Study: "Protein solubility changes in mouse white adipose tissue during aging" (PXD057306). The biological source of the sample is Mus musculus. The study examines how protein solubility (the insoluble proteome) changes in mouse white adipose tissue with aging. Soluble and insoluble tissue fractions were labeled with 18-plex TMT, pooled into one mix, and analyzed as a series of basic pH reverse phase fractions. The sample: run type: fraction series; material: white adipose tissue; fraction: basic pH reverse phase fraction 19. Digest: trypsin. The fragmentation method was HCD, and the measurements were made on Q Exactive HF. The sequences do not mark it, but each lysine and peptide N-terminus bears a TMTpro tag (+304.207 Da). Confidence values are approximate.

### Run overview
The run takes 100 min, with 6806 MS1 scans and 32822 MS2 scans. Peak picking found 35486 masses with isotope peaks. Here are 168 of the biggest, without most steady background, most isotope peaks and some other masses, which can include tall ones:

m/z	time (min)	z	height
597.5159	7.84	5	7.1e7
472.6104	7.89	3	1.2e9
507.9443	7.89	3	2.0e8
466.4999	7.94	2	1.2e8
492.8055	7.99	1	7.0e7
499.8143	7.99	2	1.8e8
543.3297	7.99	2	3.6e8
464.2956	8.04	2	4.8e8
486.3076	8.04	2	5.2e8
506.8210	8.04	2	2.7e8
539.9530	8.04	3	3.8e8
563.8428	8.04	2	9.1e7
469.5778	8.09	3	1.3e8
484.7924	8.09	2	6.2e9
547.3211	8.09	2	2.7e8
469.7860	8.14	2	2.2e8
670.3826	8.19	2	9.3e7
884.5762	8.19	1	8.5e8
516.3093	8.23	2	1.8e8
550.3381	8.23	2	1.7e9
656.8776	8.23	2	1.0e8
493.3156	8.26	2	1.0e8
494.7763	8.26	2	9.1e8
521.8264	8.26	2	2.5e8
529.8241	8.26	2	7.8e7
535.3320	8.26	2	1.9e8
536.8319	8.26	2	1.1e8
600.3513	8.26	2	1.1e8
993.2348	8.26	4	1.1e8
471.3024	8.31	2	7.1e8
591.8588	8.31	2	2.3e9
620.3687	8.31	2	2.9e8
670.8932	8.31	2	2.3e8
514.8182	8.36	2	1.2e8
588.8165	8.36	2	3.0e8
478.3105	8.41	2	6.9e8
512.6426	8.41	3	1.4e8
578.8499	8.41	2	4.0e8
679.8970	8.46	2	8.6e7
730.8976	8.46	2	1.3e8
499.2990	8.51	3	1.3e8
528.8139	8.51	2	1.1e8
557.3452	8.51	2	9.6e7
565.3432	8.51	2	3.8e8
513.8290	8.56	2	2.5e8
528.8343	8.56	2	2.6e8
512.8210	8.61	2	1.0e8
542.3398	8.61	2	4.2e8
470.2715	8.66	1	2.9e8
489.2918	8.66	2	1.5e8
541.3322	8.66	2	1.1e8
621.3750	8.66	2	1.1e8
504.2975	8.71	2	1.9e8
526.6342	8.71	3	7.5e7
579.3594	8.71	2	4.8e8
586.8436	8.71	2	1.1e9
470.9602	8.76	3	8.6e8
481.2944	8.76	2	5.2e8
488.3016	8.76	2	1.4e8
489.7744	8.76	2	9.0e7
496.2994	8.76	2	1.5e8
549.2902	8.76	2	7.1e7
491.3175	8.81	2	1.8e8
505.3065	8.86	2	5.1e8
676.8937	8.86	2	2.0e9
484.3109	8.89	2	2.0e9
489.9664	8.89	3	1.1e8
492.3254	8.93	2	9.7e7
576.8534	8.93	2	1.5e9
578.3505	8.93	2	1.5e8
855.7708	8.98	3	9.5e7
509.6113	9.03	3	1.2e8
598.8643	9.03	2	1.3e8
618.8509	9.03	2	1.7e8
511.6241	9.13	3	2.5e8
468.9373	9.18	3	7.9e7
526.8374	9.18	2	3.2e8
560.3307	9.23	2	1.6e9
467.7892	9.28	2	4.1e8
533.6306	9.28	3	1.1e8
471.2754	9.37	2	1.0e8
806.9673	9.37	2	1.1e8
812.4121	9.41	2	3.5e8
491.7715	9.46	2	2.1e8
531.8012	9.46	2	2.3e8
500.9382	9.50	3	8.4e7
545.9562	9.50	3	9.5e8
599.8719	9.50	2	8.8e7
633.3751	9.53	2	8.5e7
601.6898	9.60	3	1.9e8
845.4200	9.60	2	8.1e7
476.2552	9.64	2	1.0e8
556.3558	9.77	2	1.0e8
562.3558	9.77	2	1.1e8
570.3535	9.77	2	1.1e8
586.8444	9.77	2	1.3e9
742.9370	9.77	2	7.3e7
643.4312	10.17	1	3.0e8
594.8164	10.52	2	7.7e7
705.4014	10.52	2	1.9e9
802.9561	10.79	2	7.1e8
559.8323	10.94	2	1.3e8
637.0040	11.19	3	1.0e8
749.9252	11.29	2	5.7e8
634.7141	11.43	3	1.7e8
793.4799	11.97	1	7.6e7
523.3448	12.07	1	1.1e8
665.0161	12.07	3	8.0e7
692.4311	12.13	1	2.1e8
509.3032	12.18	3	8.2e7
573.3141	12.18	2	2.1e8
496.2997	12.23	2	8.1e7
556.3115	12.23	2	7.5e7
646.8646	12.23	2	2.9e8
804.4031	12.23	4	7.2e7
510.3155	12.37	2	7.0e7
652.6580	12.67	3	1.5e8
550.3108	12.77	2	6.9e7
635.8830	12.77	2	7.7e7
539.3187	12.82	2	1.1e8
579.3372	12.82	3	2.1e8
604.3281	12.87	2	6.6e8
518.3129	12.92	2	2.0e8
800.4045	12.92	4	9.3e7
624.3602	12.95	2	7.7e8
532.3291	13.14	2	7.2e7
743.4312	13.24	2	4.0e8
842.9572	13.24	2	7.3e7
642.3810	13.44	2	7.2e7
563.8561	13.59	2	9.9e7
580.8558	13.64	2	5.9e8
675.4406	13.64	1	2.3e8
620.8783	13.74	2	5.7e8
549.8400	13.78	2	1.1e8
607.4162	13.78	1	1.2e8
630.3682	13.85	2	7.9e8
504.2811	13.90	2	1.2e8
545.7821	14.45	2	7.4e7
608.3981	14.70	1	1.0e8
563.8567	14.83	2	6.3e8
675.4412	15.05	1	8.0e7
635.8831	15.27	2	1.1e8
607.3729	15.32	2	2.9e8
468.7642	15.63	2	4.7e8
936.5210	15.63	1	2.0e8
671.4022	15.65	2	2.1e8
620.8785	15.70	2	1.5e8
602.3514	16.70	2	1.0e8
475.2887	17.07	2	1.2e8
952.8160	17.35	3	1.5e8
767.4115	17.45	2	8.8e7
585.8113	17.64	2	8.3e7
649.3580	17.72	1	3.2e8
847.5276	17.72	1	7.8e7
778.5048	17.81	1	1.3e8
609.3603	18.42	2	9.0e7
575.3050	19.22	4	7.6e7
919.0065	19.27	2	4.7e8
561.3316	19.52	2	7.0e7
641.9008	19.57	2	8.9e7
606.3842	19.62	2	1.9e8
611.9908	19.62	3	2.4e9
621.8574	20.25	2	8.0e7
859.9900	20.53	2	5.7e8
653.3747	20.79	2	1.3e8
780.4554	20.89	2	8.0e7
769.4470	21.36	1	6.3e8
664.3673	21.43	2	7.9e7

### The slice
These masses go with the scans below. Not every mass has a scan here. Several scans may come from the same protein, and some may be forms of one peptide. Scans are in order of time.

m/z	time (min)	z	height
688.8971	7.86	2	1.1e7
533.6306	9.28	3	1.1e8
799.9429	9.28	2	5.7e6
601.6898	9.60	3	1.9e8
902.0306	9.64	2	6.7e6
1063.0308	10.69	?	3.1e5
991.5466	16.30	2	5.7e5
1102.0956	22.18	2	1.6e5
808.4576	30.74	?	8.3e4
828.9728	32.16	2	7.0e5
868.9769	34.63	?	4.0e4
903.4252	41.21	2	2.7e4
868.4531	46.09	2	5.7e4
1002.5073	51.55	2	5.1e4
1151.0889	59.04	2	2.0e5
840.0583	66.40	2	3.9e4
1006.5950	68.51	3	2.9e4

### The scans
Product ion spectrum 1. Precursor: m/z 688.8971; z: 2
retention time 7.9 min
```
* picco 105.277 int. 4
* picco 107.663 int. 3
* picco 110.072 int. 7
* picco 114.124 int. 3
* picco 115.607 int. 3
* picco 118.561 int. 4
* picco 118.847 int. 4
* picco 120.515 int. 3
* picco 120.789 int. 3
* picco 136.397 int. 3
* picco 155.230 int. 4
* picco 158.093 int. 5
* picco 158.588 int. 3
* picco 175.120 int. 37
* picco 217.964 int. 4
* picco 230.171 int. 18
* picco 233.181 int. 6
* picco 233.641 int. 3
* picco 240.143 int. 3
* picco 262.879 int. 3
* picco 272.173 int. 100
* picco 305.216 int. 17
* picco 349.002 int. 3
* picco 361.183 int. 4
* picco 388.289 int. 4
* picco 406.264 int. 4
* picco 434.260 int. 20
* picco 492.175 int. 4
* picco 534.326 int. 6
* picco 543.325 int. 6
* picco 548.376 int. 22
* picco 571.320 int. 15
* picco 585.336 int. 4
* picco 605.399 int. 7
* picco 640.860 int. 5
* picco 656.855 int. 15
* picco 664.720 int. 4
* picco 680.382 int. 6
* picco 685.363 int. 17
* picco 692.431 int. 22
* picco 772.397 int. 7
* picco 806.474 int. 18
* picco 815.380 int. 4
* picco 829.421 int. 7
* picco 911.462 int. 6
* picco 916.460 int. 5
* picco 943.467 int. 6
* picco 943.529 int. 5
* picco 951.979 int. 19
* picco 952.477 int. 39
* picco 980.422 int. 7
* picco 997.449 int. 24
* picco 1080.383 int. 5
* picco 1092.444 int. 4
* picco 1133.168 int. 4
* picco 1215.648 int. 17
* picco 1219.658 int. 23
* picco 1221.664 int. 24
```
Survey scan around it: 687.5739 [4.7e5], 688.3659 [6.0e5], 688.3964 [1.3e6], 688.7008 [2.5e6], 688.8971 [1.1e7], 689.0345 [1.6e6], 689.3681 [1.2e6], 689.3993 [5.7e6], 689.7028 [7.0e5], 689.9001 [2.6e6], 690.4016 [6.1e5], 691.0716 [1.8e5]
Proposed peptide: EHNSGPK
Est. probability: 95%
Labelled peaks:
548.376 y2+
605.399 y3+
692.431 y4+
806.474 y5+
943.529 y6+
434.260 b1+
571.320 b2+
685.363 b3+
772.397 b4+
829.421 b5+
406.264 a1+
543.325 a2+
680.382 prec-NH3++
110.072 immonium H
305.216 whole tag

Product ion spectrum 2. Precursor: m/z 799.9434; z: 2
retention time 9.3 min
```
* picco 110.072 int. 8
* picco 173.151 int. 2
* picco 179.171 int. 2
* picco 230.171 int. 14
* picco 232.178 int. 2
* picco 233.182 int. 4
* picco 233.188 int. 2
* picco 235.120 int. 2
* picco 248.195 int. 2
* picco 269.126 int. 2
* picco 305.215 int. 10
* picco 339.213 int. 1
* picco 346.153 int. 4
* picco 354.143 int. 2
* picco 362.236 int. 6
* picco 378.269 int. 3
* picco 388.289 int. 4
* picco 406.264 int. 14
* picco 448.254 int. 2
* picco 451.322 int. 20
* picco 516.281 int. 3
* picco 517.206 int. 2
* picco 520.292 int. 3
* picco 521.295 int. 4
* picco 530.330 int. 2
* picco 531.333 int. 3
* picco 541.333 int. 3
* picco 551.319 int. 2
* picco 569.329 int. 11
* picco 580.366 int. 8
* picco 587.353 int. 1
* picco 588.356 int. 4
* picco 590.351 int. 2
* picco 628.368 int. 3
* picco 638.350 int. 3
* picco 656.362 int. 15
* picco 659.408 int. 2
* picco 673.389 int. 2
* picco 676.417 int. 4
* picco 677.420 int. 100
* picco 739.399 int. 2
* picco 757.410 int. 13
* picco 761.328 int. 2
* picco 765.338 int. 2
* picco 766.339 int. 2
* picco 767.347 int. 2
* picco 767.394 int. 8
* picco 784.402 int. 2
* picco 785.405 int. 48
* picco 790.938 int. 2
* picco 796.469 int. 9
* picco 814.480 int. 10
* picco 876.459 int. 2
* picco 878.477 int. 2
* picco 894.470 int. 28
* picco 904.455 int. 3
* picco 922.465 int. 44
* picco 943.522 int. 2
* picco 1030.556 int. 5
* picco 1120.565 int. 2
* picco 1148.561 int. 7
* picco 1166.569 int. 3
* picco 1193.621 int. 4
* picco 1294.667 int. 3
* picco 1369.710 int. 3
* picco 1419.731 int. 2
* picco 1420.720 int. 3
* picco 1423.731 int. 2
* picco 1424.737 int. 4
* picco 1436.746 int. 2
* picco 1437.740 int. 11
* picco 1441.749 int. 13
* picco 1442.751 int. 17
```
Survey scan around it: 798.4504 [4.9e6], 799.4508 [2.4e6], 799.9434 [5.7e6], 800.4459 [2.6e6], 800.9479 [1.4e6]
Proposed peptide: TYSEHPEK
Est. probability: 99%
Labelled peaks:
451.322 y1+
580.366 y2+
677.420 y3+
814.480 y4+
943.522 y5+
1030.556 y6+
1193.621 y7+
406.264 b1+
569.329 b2+
656.362 b3+
785.405 b4+
922.465 b5+
1148.561 b7+
659.408 y3-H2O+
796.469 y4-H2O+
551.319 b2-H2O+
638.350 b3-H2O+
767.394 b4-H2O+
904.455 b5-H2O+
378.269 a1+
541.333 a2+
628.368 a3+
757.410 a4+
894.470 a5+
1120.565 a7+
790.938 prec-H2O++
235.120 int. HP
354.143 int. SEH
517.206 int. YSEH
110.072 immonium H
305.215 whole tag

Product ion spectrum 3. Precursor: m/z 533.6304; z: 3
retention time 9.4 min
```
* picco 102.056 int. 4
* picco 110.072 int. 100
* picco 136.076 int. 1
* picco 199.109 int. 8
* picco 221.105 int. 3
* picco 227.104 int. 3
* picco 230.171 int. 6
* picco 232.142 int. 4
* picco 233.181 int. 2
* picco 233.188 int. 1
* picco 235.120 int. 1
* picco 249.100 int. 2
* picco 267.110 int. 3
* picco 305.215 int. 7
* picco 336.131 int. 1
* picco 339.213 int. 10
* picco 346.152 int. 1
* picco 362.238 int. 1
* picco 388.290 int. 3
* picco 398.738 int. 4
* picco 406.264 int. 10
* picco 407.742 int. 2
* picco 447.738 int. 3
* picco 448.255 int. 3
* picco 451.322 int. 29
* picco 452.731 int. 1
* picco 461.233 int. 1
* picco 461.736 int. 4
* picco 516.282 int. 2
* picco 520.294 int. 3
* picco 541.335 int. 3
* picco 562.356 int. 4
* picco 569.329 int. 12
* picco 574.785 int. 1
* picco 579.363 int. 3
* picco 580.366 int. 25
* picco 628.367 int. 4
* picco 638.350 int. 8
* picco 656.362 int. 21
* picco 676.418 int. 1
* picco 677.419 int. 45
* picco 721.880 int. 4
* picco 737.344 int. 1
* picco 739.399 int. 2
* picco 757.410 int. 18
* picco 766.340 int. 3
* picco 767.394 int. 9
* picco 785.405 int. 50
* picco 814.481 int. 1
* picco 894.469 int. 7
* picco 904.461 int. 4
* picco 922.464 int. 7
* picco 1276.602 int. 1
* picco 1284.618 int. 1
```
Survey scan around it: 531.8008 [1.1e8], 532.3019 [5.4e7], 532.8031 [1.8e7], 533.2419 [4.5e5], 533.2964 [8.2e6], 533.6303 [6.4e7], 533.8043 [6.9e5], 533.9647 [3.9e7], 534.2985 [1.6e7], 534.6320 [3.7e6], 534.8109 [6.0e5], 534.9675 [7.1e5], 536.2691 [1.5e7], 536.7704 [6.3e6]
Same neutral mass as scan 2, at another charge and at about the same time. Shared peaks include scan 2's b2+, b3+, b4+, b5+, y1+, y2+, y3+ and y4+.
Proposed peptide: TYSEHPEK
Est. probability: 99%
Labelled peaks:
451.322 y1+
580.366 y2+
677.419 y3+
339.213 y3++
814.481 y4+
407.742 y4++
406.264 b1+
569.329 b2+
656.362 b3+
785.405 b4+
922.464 b5+
461.736 b5++
574.785 b7++
562.356 y2-H2O+
398.738 y4-H2O++
638.350 b3-H2O+
767.394 b4-H2O+
904.461 b5-H2O+
452.731 b5-H2O++
541.335 a2+
628.367 a3+
757.410 a4+
894.469 a5+
199.109 int. PE-CO
227.104 int. PE
235.120 int. HP
249.100 int. EH-H2O
267.110 int. EH
102.056 immonium E
110.072 immonium H
136.076 immonium Y
305.215 whole tag

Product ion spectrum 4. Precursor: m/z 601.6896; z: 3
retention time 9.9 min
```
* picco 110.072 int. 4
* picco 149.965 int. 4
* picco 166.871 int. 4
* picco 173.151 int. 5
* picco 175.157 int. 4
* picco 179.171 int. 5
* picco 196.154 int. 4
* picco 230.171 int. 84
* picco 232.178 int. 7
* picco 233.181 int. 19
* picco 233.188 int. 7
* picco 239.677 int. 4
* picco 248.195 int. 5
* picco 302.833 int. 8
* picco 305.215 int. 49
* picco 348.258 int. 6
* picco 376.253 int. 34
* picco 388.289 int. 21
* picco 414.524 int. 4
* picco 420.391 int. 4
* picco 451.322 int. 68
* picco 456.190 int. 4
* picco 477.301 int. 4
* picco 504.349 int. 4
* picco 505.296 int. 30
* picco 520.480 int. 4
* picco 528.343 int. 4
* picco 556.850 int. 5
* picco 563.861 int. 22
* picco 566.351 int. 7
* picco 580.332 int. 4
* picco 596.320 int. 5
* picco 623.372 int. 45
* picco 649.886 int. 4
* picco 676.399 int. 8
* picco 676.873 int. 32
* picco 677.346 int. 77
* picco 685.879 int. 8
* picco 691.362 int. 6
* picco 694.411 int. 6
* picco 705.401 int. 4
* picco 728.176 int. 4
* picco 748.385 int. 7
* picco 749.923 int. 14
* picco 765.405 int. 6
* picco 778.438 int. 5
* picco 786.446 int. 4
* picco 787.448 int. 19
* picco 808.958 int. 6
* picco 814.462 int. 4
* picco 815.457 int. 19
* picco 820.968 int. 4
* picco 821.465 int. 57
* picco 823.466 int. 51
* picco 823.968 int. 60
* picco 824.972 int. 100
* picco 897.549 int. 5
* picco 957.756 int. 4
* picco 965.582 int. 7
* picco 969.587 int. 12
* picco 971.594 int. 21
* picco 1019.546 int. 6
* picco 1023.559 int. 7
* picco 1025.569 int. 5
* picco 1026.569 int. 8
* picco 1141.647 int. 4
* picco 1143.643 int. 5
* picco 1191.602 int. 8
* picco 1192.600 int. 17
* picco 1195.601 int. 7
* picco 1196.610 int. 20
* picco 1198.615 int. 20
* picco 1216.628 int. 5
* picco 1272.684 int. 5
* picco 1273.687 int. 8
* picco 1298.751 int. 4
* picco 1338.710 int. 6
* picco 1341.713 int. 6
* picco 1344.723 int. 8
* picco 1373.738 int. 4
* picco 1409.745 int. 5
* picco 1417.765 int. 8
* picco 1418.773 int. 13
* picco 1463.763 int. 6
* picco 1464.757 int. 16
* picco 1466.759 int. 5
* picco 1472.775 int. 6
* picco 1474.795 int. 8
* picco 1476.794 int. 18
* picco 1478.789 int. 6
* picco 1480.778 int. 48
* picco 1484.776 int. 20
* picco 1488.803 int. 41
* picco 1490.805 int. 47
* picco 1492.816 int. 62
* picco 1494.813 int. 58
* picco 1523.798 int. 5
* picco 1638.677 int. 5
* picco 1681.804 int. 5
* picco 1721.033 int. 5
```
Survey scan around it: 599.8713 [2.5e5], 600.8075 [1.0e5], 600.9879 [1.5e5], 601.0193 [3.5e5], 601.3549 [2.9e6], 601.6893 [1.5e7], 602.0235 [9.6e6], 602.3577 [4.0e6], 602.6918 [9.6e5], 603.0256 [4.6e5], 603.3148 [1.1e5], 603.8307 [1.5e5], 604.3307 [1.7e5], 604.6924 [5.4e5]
Proposed peptide: AEGDAKGDK
Est. probability: 99%
Labelled peaks:
451.322 y1+
566.351 y2+
623.372 y3+
528.343 y4++
563.861 y5++
649.886 y7++
376.253 b1+
505.296 b2+
677.346 b4+
748.385 b5+
676.873 b8++
705.401 y8-H2O++
348.258 a1+
477.301 a2+
676.399 int. GDAK
305.215 whole tag

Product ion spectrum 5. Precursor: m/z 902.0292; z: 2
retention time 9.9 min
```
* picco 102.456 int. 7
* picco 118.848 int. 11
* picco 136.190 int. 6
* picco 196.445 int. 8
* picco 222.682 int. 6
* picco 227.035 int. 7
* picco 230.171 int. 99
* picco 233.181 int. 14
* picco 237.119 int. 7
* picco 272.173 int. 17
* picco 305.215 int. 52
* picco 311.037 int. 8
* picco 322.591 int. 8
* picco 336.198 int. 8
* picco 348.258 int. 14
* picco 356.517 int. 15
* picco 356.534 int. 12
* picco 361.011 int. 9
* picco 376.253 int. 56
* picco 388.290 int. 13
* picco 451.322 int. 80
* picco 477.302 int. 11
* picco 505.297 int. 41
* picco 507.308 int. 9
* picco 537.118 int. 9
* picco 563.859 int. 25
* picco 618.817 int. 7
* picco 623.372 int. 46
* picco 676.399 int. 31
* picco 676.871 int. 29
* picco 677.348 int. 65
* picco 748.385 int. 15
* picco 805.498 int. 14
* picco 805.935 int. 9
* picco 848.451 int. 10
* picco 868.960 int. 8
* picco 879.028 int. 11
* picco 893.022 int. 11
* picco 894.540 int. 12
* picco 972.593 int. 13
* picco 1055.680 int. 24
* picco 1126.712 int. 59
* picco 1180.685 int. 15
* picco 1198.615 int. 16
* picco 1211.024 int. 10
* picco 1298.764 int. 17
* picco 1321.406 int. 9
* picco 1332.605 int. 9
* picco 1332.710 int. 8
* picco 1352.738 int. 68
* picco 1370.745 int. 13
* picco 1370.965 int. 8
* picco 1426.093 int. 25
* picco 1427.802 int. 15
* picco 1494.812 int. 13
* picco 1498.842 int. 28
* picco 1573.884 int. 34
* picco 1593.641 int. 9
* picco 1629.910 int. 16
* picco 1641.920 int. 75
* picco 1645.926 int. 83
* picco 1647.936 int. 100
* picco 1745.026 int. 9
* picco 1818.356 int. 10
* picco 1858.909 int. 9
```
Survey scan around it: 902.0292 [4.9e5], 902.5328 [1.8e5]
Same neutral mass as scan 4, at another charge and at about the same time. Recurring here: that scan's b1+, b2+, b4+, b5+, b8++, y1+, y3+ and y5++.
Proposed peptide: AEGDAKGDK
Est. probability: 99%
Labelled peaks:
451.322 y1+
623.372 y3+
1055.680 y4+
1126.712 y5+
563.859 y5++
1298.764 y7+
1427.802 y8+
376.253 b1+
505.297 b2+
677.348 b4+
748.385 b5+
1180.685 b6+
1352.738 b8+
676.871 b8++
348.258 a1+
477.302 a2+
893.022 prec-H2O++
676.399 int. GDAK
305.215 whole tag

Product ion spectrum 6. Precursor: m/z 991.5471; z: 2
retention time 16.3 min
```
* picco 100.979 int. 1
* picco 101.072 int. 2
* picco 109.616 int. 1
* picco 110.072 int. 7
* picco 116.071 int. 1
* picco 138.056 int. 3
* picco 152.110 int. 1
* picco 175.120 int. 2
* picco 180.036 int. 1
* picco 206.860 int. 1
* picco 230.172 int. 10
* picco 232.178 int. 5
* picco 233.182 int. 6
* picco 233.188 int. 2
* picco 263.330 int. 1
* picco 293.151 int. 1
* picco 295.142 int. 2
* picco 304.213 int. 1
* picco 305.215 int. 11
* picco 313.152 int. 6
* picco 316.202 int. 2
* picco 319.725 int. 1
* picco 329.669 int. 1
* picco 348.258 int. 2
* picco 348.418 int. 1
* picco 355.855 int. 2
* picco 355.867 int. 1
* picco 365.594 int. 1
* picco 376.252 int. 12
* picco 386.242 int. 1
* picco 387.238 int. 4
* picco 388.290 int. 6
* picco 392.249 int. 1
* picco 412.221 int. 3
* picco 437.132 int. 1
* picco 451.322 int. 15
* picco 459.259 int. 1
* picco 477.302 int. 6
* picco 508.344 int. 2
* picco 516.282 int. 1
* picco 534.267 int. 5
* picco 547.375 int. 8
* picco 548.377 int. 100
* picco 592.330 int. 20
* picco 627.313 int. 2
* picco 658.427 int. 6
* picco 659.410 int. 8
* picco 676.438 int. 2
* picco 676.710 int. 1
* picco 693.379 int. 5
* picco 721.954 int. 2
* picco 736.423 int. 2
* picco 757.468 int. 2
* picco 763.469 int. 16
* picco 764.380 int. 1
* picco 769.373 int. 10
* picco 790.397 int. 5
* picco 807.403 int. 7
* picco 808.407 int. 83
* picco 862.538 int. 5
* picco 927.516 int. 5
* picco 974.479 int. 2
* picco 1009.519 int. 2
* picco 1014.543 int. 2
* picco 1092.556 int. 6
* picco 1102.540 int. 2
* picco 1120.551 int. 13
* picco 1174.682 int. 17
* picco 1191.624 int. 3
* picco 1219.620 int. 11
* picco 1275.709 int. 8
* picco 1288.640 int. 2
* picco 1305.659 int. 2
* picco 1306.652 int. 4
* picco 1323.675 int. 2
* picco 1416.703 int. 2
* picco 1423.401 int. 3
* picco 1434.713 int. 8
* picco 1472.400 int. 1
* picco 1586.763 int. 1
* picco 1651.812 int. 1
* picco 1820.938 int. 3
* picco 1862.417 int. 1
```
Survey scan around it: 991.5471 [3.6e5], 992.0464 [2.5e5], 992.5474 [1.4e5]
Proposed peptide: ATDTDPSQVSQPK
Est. probability: 99%
Labelled peaks:
451.322 y1+
548.377 y2+
676.438 y3+
763.469 y4+
862.538 y5+
1174.682 y8+
376.252 b1+
477.302 b2+
592.330 b3+
693.379 b4+
808.407 b5+
1120.551 b8+
1219.620 b9+
1306.652 b10+
1434.713 b11+
658.427 y3-H2O+
659.410 y3-NH3+
790.397 b5-H2O+
974.479 b7-H2O+
1102.540 b8-H2O+
1288.640 b10-H2O+
1416.703 b11-H2O+
348.258 a1+
1092.556 a8+
1191.624 a9+
295.142 int. PSQ-H2O
313.152 int. PSQ
412.221 int. PSQV
627.313 int. PSQVSQ
101.072 immonium Q
305.215 whole tag

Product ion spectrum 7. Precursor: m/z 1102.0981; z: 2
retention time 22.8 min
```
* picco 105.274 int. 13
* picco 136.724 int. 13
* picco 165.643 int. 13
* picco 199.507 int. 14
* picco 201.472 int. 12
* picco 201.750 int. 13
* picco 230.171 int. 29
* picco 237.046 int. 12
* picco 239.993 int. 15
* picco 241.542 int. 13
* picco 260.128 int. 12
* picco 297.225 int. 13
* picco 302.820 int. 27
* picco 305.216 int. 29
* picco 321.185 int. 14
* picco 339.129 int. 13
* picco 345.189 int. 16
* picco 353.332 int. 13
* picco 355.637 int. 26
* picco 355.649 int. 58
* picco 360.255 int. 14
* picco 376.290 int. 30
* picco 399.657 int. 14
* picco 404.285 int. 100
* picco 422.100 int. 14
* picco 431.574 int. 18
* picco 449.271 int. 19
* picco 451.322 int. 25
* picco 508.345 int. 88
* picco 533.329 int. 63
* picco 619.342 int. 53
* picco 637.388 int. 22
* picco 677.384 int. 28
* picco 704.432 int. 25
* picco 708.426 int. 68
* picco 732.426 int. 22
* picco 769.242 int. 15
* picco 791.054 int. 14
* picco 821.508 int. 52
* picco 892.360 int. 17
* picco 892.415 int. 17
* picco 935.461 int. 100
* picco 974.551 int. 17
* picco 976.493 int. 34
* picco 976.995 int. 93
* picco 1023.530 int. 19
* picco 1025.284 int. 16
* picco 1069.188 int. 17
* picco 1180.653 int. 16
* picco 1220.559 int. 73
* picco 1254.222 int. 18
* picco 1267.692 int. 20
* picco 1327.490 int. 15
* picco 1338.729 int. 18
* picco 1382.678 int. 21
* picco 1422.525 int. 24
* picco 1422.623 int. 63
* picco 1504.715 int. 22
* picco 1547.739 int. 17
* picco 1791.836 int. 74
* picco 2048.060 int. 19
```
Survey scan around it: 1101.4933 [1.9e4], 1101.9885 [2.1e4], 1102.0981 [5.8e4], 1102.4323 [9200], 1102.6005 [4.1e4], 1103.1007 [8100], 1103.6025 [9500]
Proposed peptide: VEGSSTASSGSQLAEGK
Est. probability: 99%
Labelled peaks:
451.322 y1+
508.345 y2+
637.388 y3+
708.426 y4+
821.508 y5+
1180.653 y9+
1267.692 y10+
1338.729 y11+
404.285 b1+
533.329 b2+
677.384 b4+
1023.530 b8+
1382.678 b12+
376.290 a1+
260.128 int. STA
305.216 whole tag

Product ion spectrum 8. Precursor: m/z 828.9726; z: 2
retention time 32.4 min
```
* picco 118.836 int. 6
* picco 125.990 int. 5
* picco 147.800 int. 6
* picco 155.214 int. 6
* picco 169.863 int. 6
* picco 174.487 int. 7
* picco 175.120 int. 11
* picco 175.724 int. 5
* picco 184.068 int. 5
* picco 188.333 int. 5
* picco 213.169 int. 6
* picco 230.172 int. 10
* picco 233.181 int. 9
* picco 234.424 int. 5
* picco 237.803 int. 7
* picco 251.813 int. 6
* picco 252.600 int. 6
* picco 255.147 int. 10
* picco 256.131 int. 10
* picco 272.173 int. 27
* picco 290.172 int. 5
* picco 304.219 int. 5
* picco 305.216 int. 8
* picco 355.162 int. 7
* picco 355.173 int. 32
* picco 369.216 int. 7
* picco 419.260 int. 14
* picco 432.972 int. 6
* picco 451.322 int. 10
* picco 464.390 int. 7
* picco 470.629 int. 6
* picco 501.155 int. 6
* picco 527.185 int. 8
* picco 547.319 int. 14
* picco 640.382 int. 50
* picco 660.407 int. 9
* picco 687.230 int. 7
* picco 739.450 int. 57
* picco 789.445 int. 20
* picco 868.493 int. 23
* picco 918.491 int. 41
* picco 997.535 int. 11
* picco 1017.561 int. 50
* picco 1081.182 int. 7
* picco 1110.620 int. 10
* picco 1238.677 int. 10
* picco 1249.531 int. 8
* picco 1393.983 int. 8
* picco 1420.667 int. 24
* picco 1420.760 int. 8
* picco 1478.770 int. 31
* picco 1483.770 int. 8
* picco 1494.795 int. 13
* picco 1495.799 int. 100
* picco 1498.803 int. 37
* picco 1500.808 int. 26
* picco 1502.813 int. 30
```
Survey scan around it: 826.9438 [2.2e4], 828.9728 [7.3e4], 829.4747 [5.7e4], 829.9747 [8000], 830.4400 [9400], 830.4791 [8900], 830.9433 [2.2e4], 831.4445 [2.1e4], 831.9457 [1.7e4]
Proposed peptide: NQLEEVPSALPR
Est. probability: 99%
Labelled peaks:
175.120 y1+
272.173 y2+
640.382 y6+
739.450 y7+
868.493 y8+
997.535 y9+
1110.620 y10+
1238.677 y11+
419.260 b1+
547.319 b2+
660.407 b3+
789.445 b4+
918.491 b5+
1017.561 b6+
255.147 y2-NH3+
256.131 int. PSA
369.216 int. PSAL
305.216 whole tag

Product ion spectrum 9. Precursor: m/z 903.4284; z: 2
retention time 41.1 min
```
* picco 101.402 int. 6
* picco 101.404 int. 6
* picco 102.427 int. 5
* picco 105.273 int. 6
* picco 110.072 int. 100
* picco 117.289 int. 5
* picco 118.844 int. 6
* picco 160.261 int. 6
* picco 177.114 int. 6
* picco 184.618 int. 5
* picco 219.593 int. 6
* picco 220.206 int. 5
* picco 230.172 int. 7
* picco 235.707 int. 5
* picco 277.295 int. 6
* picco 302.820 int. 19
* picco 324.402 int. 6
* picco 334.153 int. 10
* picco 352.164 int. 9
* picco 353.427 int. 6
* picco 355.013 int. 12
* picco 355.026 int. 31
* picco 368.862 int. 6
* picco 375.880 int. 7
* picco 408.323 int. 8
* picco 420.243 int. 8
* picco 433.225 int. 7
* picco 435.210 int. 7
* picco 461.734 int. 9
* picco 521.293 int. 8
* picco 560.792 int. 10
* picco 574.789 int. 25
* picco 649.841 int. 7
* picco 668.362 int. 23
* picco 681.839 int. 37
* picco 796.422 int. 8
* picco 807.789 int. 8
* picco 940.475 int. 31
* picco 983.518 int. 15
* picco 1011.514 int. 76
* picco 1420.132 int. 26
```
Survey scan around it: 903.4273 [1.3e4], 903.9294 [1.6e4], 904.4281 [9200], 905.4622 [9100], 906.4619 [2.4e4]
Proposed peptide: DTFQSGAHVDFYD
Est. probability: 99%
Labelled peaks:
420.243 b1+
521.293 b2+
668.362 b3+
796.422 b4+
940.475 b6+
1011.514 b7+
574.789 b8++
681.839 b10++
983.518 a7+
352.164 int. HVD
110.072 immonium H

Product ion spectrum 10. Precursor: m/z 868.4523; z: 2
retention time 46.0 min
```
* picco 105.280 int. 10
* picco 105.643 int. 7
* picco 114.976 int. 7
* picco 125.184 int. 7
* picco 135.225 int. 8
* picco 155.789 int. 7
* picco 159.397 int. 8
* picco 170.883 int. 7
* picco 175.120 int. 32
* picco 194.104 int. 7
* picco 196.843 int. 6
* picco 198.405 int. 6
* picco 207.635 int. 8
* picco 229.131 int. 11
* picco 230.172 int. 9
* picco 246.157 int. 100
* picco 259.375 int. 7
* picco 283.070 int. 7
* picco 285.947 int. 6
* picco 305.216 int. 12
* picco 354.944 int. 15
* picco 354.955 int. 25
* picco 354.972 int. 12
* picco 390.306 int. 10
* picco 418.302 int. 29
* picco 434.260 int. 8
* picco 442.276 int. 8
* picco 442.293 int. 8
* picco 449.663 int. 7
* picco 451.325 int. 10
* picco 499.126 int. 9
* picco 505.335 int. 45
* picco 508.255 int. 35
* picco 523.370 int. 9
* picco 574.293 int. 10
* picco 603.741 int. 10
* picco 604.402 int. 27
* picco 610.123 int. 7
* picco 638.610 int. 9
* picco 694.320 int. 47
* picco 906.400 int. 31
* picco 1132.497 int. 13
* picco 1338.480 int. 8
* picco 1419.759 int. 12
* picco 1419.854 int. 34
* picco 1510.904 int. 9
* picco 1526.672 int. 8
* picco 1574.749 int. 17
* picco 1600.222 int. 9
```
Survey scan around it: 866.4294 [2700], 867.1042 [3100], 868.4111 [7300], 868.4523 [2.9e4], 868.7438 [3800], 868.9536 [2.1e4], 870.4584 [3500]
Proposed peptide: LSVPEPDADFDAR
Est. probability: 99%
Labelled peaks:
175.120 y1+
246.157 y2+
508.255 y4+
694.320 y6+
906.400 y8+
1132.497 y10+
418.302 b1+
505.335 b2+
604.402 b3+
229.131 y2-NH3+
390.306 a1+
305.216 whole tag

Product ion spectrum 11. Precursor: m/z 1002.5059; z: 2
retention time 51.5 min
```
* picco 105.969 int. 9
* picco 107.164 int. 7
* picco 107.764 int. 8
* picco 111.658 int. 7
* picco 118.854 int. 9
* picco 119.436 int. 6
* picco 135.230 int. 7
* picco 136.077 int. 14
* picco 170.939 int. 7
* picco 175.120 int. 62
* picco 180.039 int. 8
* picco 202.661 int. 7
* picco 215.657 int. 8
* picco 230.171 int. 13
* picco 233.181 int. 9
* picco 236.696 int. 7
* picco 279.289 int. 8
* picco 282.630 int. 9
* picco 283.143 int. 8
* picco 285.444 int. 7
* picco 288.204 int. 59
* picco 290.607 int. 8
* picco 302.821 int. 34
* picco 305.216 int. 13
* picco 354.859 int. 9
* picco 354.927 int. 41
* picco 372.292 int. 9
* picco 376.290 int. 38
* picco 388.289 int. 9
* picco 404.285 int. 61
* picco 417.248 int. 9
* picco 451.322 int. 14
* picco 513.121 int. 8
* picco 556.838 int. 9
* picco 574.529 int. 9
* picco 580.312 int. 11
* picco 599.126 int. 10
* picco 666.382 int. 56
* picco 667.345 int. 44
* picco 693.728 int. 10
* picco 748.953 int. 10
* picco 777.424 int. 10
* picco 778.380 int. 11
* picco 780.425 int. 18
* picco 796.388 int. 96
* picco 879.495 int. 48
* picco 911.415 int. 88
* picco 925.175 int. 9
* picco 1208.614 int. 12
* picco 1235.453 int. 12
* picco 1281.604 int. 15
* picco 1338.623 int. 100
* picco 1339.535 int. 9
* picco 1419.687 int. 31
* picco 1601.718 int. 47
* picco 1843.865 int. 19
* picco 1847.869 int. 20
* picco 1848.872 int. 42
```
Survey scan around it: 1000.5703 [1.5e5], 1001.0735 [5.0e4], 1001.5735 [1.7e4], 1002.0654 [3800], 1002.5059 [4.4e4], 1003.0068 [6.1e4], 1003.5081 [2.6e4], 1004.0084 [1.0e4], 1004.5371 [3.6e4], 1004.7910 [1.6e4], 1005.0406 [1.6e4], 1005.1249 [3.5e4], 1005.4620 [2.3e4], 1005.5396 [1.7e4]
Proposed peptide: VFDGGVVDDESYEIR
Est. probability: 99%
Labelled peaks:
175.120 y1+
288.204 y2+
417.248 y3+
580.312 y4+
667.345 y5+
796.388 y6+
911.415 y7+
1281.604 y11+
1338.623 y12+
404.285 b1+
666.382 b3+
780.425 b5+
879.495 b6+
1208.614 b9+
778.380 y6-H2O+
376.290 a1+
136.077 immonium Y
305.216 whole tag

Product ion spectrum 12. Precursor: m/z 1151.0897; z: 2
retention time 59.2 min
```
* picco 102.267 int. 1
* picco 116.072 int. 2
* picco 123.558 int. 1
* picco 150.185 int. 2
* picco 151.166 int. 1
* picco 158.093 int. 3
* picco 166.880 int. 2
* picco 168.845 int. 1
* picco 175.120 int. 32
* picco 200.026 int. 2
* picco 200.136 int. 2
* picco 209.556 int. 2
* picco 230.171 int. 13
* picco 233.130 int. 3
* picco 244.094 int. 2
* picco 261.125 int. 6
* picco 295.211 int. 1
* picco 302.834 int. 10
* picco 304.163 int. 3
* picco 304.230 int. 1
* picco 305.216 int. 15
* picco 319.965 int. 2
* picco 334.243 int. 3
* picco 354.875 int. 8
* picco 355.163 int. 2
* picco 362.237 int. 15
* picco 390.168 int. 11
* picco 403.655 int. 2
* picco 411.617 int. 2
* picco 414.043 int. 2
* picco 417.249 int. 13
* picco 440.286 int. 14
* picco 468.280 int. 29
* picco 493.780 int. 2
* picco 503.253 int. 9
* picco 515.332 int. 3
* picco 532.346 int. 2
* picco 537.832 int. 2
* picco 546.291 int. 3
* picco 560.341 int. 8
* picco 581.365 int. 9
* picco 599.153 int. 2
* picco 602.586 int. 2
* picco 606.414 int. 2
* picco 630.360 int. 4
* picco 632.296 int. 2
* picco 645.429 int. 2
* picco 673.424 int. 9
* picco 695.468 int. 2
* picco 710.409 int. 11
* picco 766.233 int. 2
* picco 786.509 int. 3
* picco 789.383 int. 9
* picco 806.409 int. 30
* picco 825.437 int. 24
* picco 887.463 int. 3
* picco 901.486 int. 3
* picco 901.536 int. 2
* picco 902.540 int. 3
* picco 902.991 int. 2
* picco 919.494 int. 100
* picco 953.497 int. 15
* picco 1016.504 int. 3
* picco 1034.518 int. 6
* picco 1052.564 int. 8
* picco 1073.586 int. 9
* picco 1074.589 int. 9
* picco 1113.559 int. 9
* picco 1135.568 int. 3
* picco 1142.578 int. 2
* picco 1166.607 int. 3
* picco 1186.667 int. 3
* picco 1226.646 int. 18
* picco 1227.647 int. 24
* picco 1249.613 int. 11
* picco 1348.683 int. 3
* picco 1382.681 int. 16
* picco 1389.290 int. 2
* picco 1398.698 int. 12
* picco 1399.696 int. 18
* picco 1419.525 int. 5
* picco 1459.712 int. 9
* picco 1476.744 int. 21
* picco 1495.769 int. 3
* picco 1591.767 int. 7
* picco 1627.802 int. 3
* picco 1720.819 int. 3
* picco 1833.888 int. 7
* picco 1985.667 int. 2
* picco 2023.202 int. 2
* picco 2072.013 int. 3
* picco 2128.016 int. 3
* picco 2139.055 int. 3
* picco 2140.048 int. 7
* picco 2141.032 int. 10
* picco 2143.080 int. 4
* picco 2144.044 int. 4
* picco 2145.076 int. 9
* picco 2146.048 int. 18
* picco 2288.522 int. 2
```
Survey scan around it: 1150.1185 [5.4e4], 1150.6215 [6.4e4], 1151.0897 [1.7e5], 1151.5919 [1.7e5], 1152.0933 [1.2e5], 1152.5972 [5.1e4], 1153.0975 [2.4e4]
Proposed peptide: YLEDQVNTDLPYEIER
Est. probability: 99%
Labelled peaks:
175.120 y1+
304.163 y2+
417.249 y3+
546.291 y4+
806.409 y6+
919.494 y7+
1034.518 y8+
1135.568 y9+
1249.613 y10+
1348.683 y11+
1476.744 y12+
1591.767 y13+
1720.819 y14+
1833.888 y15+
468.280 b1+
581.365 b2+
710.409 b3+
825.437 b4+
953.497 b5+
1052.564 b6+
1166.607 b7+
1382.681 b9+
1495.769 b10+
158.093 y1-NH3+
789.383 y6-NH3+
901.486 y7-H2O+
1016.504 y8-H2O+
1459.712 y12-NH3+
440.286 a1+
1142.578 prec-NH3++
233.130 int. PY-CO
244.094 int. DQ
261.125 int. PY
390.168 int. PYE
503.253 int. LPYE
632.296 int. PYEIE
305.216 whole tag

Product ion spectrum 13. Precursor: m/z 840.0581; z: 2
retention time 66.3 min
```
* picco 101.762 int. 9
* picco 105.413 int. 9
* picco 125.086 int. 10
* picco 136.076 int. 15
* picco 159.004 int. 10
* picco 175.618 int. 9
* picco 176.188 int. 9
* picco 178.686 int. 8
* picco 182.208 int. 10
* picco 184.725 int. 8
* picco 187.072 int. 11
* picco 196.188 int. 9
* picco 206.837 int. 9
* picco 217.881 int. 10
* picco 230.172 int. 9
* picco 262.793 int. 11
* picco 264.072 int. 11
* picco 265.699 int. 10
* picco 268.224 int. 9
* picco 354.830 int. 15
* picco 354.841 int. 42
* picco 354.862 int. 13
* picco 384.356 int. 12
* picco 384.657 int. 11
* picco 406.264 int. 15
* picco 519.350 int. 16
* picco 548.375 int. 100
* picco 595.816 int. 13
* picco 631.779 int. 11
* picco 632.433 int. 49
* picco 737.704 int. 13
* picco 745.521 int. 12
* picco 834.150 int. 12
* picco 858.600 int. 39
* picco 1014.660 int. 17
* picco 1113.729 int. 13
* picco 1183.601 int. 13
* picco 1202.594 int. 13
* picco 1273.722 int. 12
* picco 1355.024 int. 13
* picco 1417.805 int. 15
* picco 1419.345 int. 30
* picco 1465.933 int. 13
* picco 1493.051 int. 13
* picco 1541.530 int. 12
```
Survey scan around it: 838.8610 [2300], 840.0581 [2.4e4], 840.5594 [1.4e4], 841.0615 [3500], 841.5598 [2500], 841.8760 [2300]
Proposed peptide: TLLLLSSVPK
Est. probability: 99%
Labelled peaks:
548.375 y2+
406.264 b1+
519.350 b2+
632.433 b3+
745.521 b4+
858.600 b5+
1014.660 b7-H2O+
1113.729 b8-H2O+

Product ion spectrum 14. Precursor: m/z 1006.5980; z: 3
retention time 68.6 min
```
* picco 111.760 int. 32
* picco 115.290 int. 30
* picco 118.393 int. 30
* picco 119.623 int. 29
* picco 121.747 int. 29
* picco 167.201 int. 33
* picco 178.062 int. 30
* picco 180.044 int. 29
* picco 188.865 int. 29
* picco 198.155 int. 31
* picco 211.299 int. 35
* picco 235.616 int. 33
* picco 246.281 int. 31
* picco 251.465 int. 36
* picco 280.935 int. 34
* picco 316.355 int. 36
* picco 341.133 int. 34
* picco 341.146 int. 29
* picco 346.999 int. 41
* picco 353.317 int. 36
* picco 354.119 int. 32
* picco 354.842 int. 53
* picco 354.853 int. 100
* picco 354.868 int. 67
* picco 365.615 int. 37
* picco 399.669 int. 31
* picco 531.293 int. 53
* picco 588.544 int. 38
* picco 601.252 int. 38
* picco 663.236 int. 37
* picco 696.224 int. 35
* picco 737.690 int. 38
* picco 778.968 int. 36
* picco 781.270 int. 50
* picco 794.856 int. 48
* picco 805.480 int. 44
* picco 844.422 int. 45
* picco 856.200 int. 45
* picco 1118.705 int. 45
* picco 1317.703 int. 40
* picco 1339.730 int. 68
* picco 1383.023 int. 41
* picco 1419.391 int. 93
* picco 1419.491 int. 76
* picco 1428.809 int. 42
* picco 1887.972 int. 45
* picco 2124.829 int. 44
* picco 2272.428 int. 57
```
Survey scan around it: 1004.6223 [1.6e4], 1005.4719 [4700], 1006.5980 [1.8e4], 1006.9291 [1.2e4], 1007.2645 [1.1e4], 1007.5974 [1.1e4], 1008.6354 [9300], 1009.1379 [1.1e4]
Proposed peptide: SSLVNLLSQKPVSIVSPEPGTTR
Est. probability: 60%
Labelled peaks:
531.293 y5+
844.422 y8+
1339.730 y13+
805.480 b5+

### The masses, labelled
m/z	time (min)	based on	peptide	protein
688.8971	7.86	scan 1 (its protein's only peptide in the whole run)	EHNSGPK	Suclg1 (rests on one peptide)
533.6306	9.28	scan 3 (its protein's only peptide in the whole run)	TYSEHPEK	Cp (rests on one peptide)
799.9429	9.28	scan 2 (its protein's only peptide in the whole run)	TYSEHPEK	Cp (rests on one peptide)
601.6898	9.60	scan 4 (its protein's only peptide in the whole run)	AEGDAKGDK	Hmgn2 (rests on one peptide)
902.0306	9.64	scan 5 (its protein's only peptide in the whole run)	AEGDAKGDK	Hmgn2 (rests on one peptide)
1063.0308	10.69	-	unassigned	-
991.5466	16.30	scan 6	ATDTDPSQVSQPK	Emilin2
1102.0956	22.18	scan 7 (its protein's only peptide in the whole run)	VEGSSTASSGSQLAEGK	FAM120A (rests on one peptide)
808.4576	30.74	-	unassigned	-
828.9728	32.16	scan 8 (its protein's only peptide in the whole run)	NQLEEVPSALPR	Prelp (rests on one peptide)
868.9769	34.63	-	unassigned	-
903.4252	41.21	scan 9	DTFQSGAHVDFYD	Spr
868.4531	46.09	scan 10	LSVPEPDADFDAR	Emilin2
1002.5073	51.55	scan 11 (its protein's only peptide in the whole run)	VFDGGVVDDESYEIR	Pde2a (rests on one peptide)
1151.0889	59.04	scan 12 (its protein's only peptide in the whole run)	YLEDQVNTDLPYEIER	Pck1 (rests on one peptide)
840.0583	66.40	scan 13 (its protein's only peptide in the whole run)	TLLLLSSVPK	Nr3c1 (rests on one peptide)
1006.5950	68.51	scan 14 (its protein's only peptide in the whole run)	SSLVNLLSQKPVSIVSPEPGTTR (uncertain)	Gtpbp3, if the peptide is right (rests on one peptide)

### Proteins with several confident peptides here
- Scans 6 and 10: 2 peptides of EMILIN-2 (Emilin2, Q8K482). These scans cover residues 146-158 and 442-454 of its 1074 residues.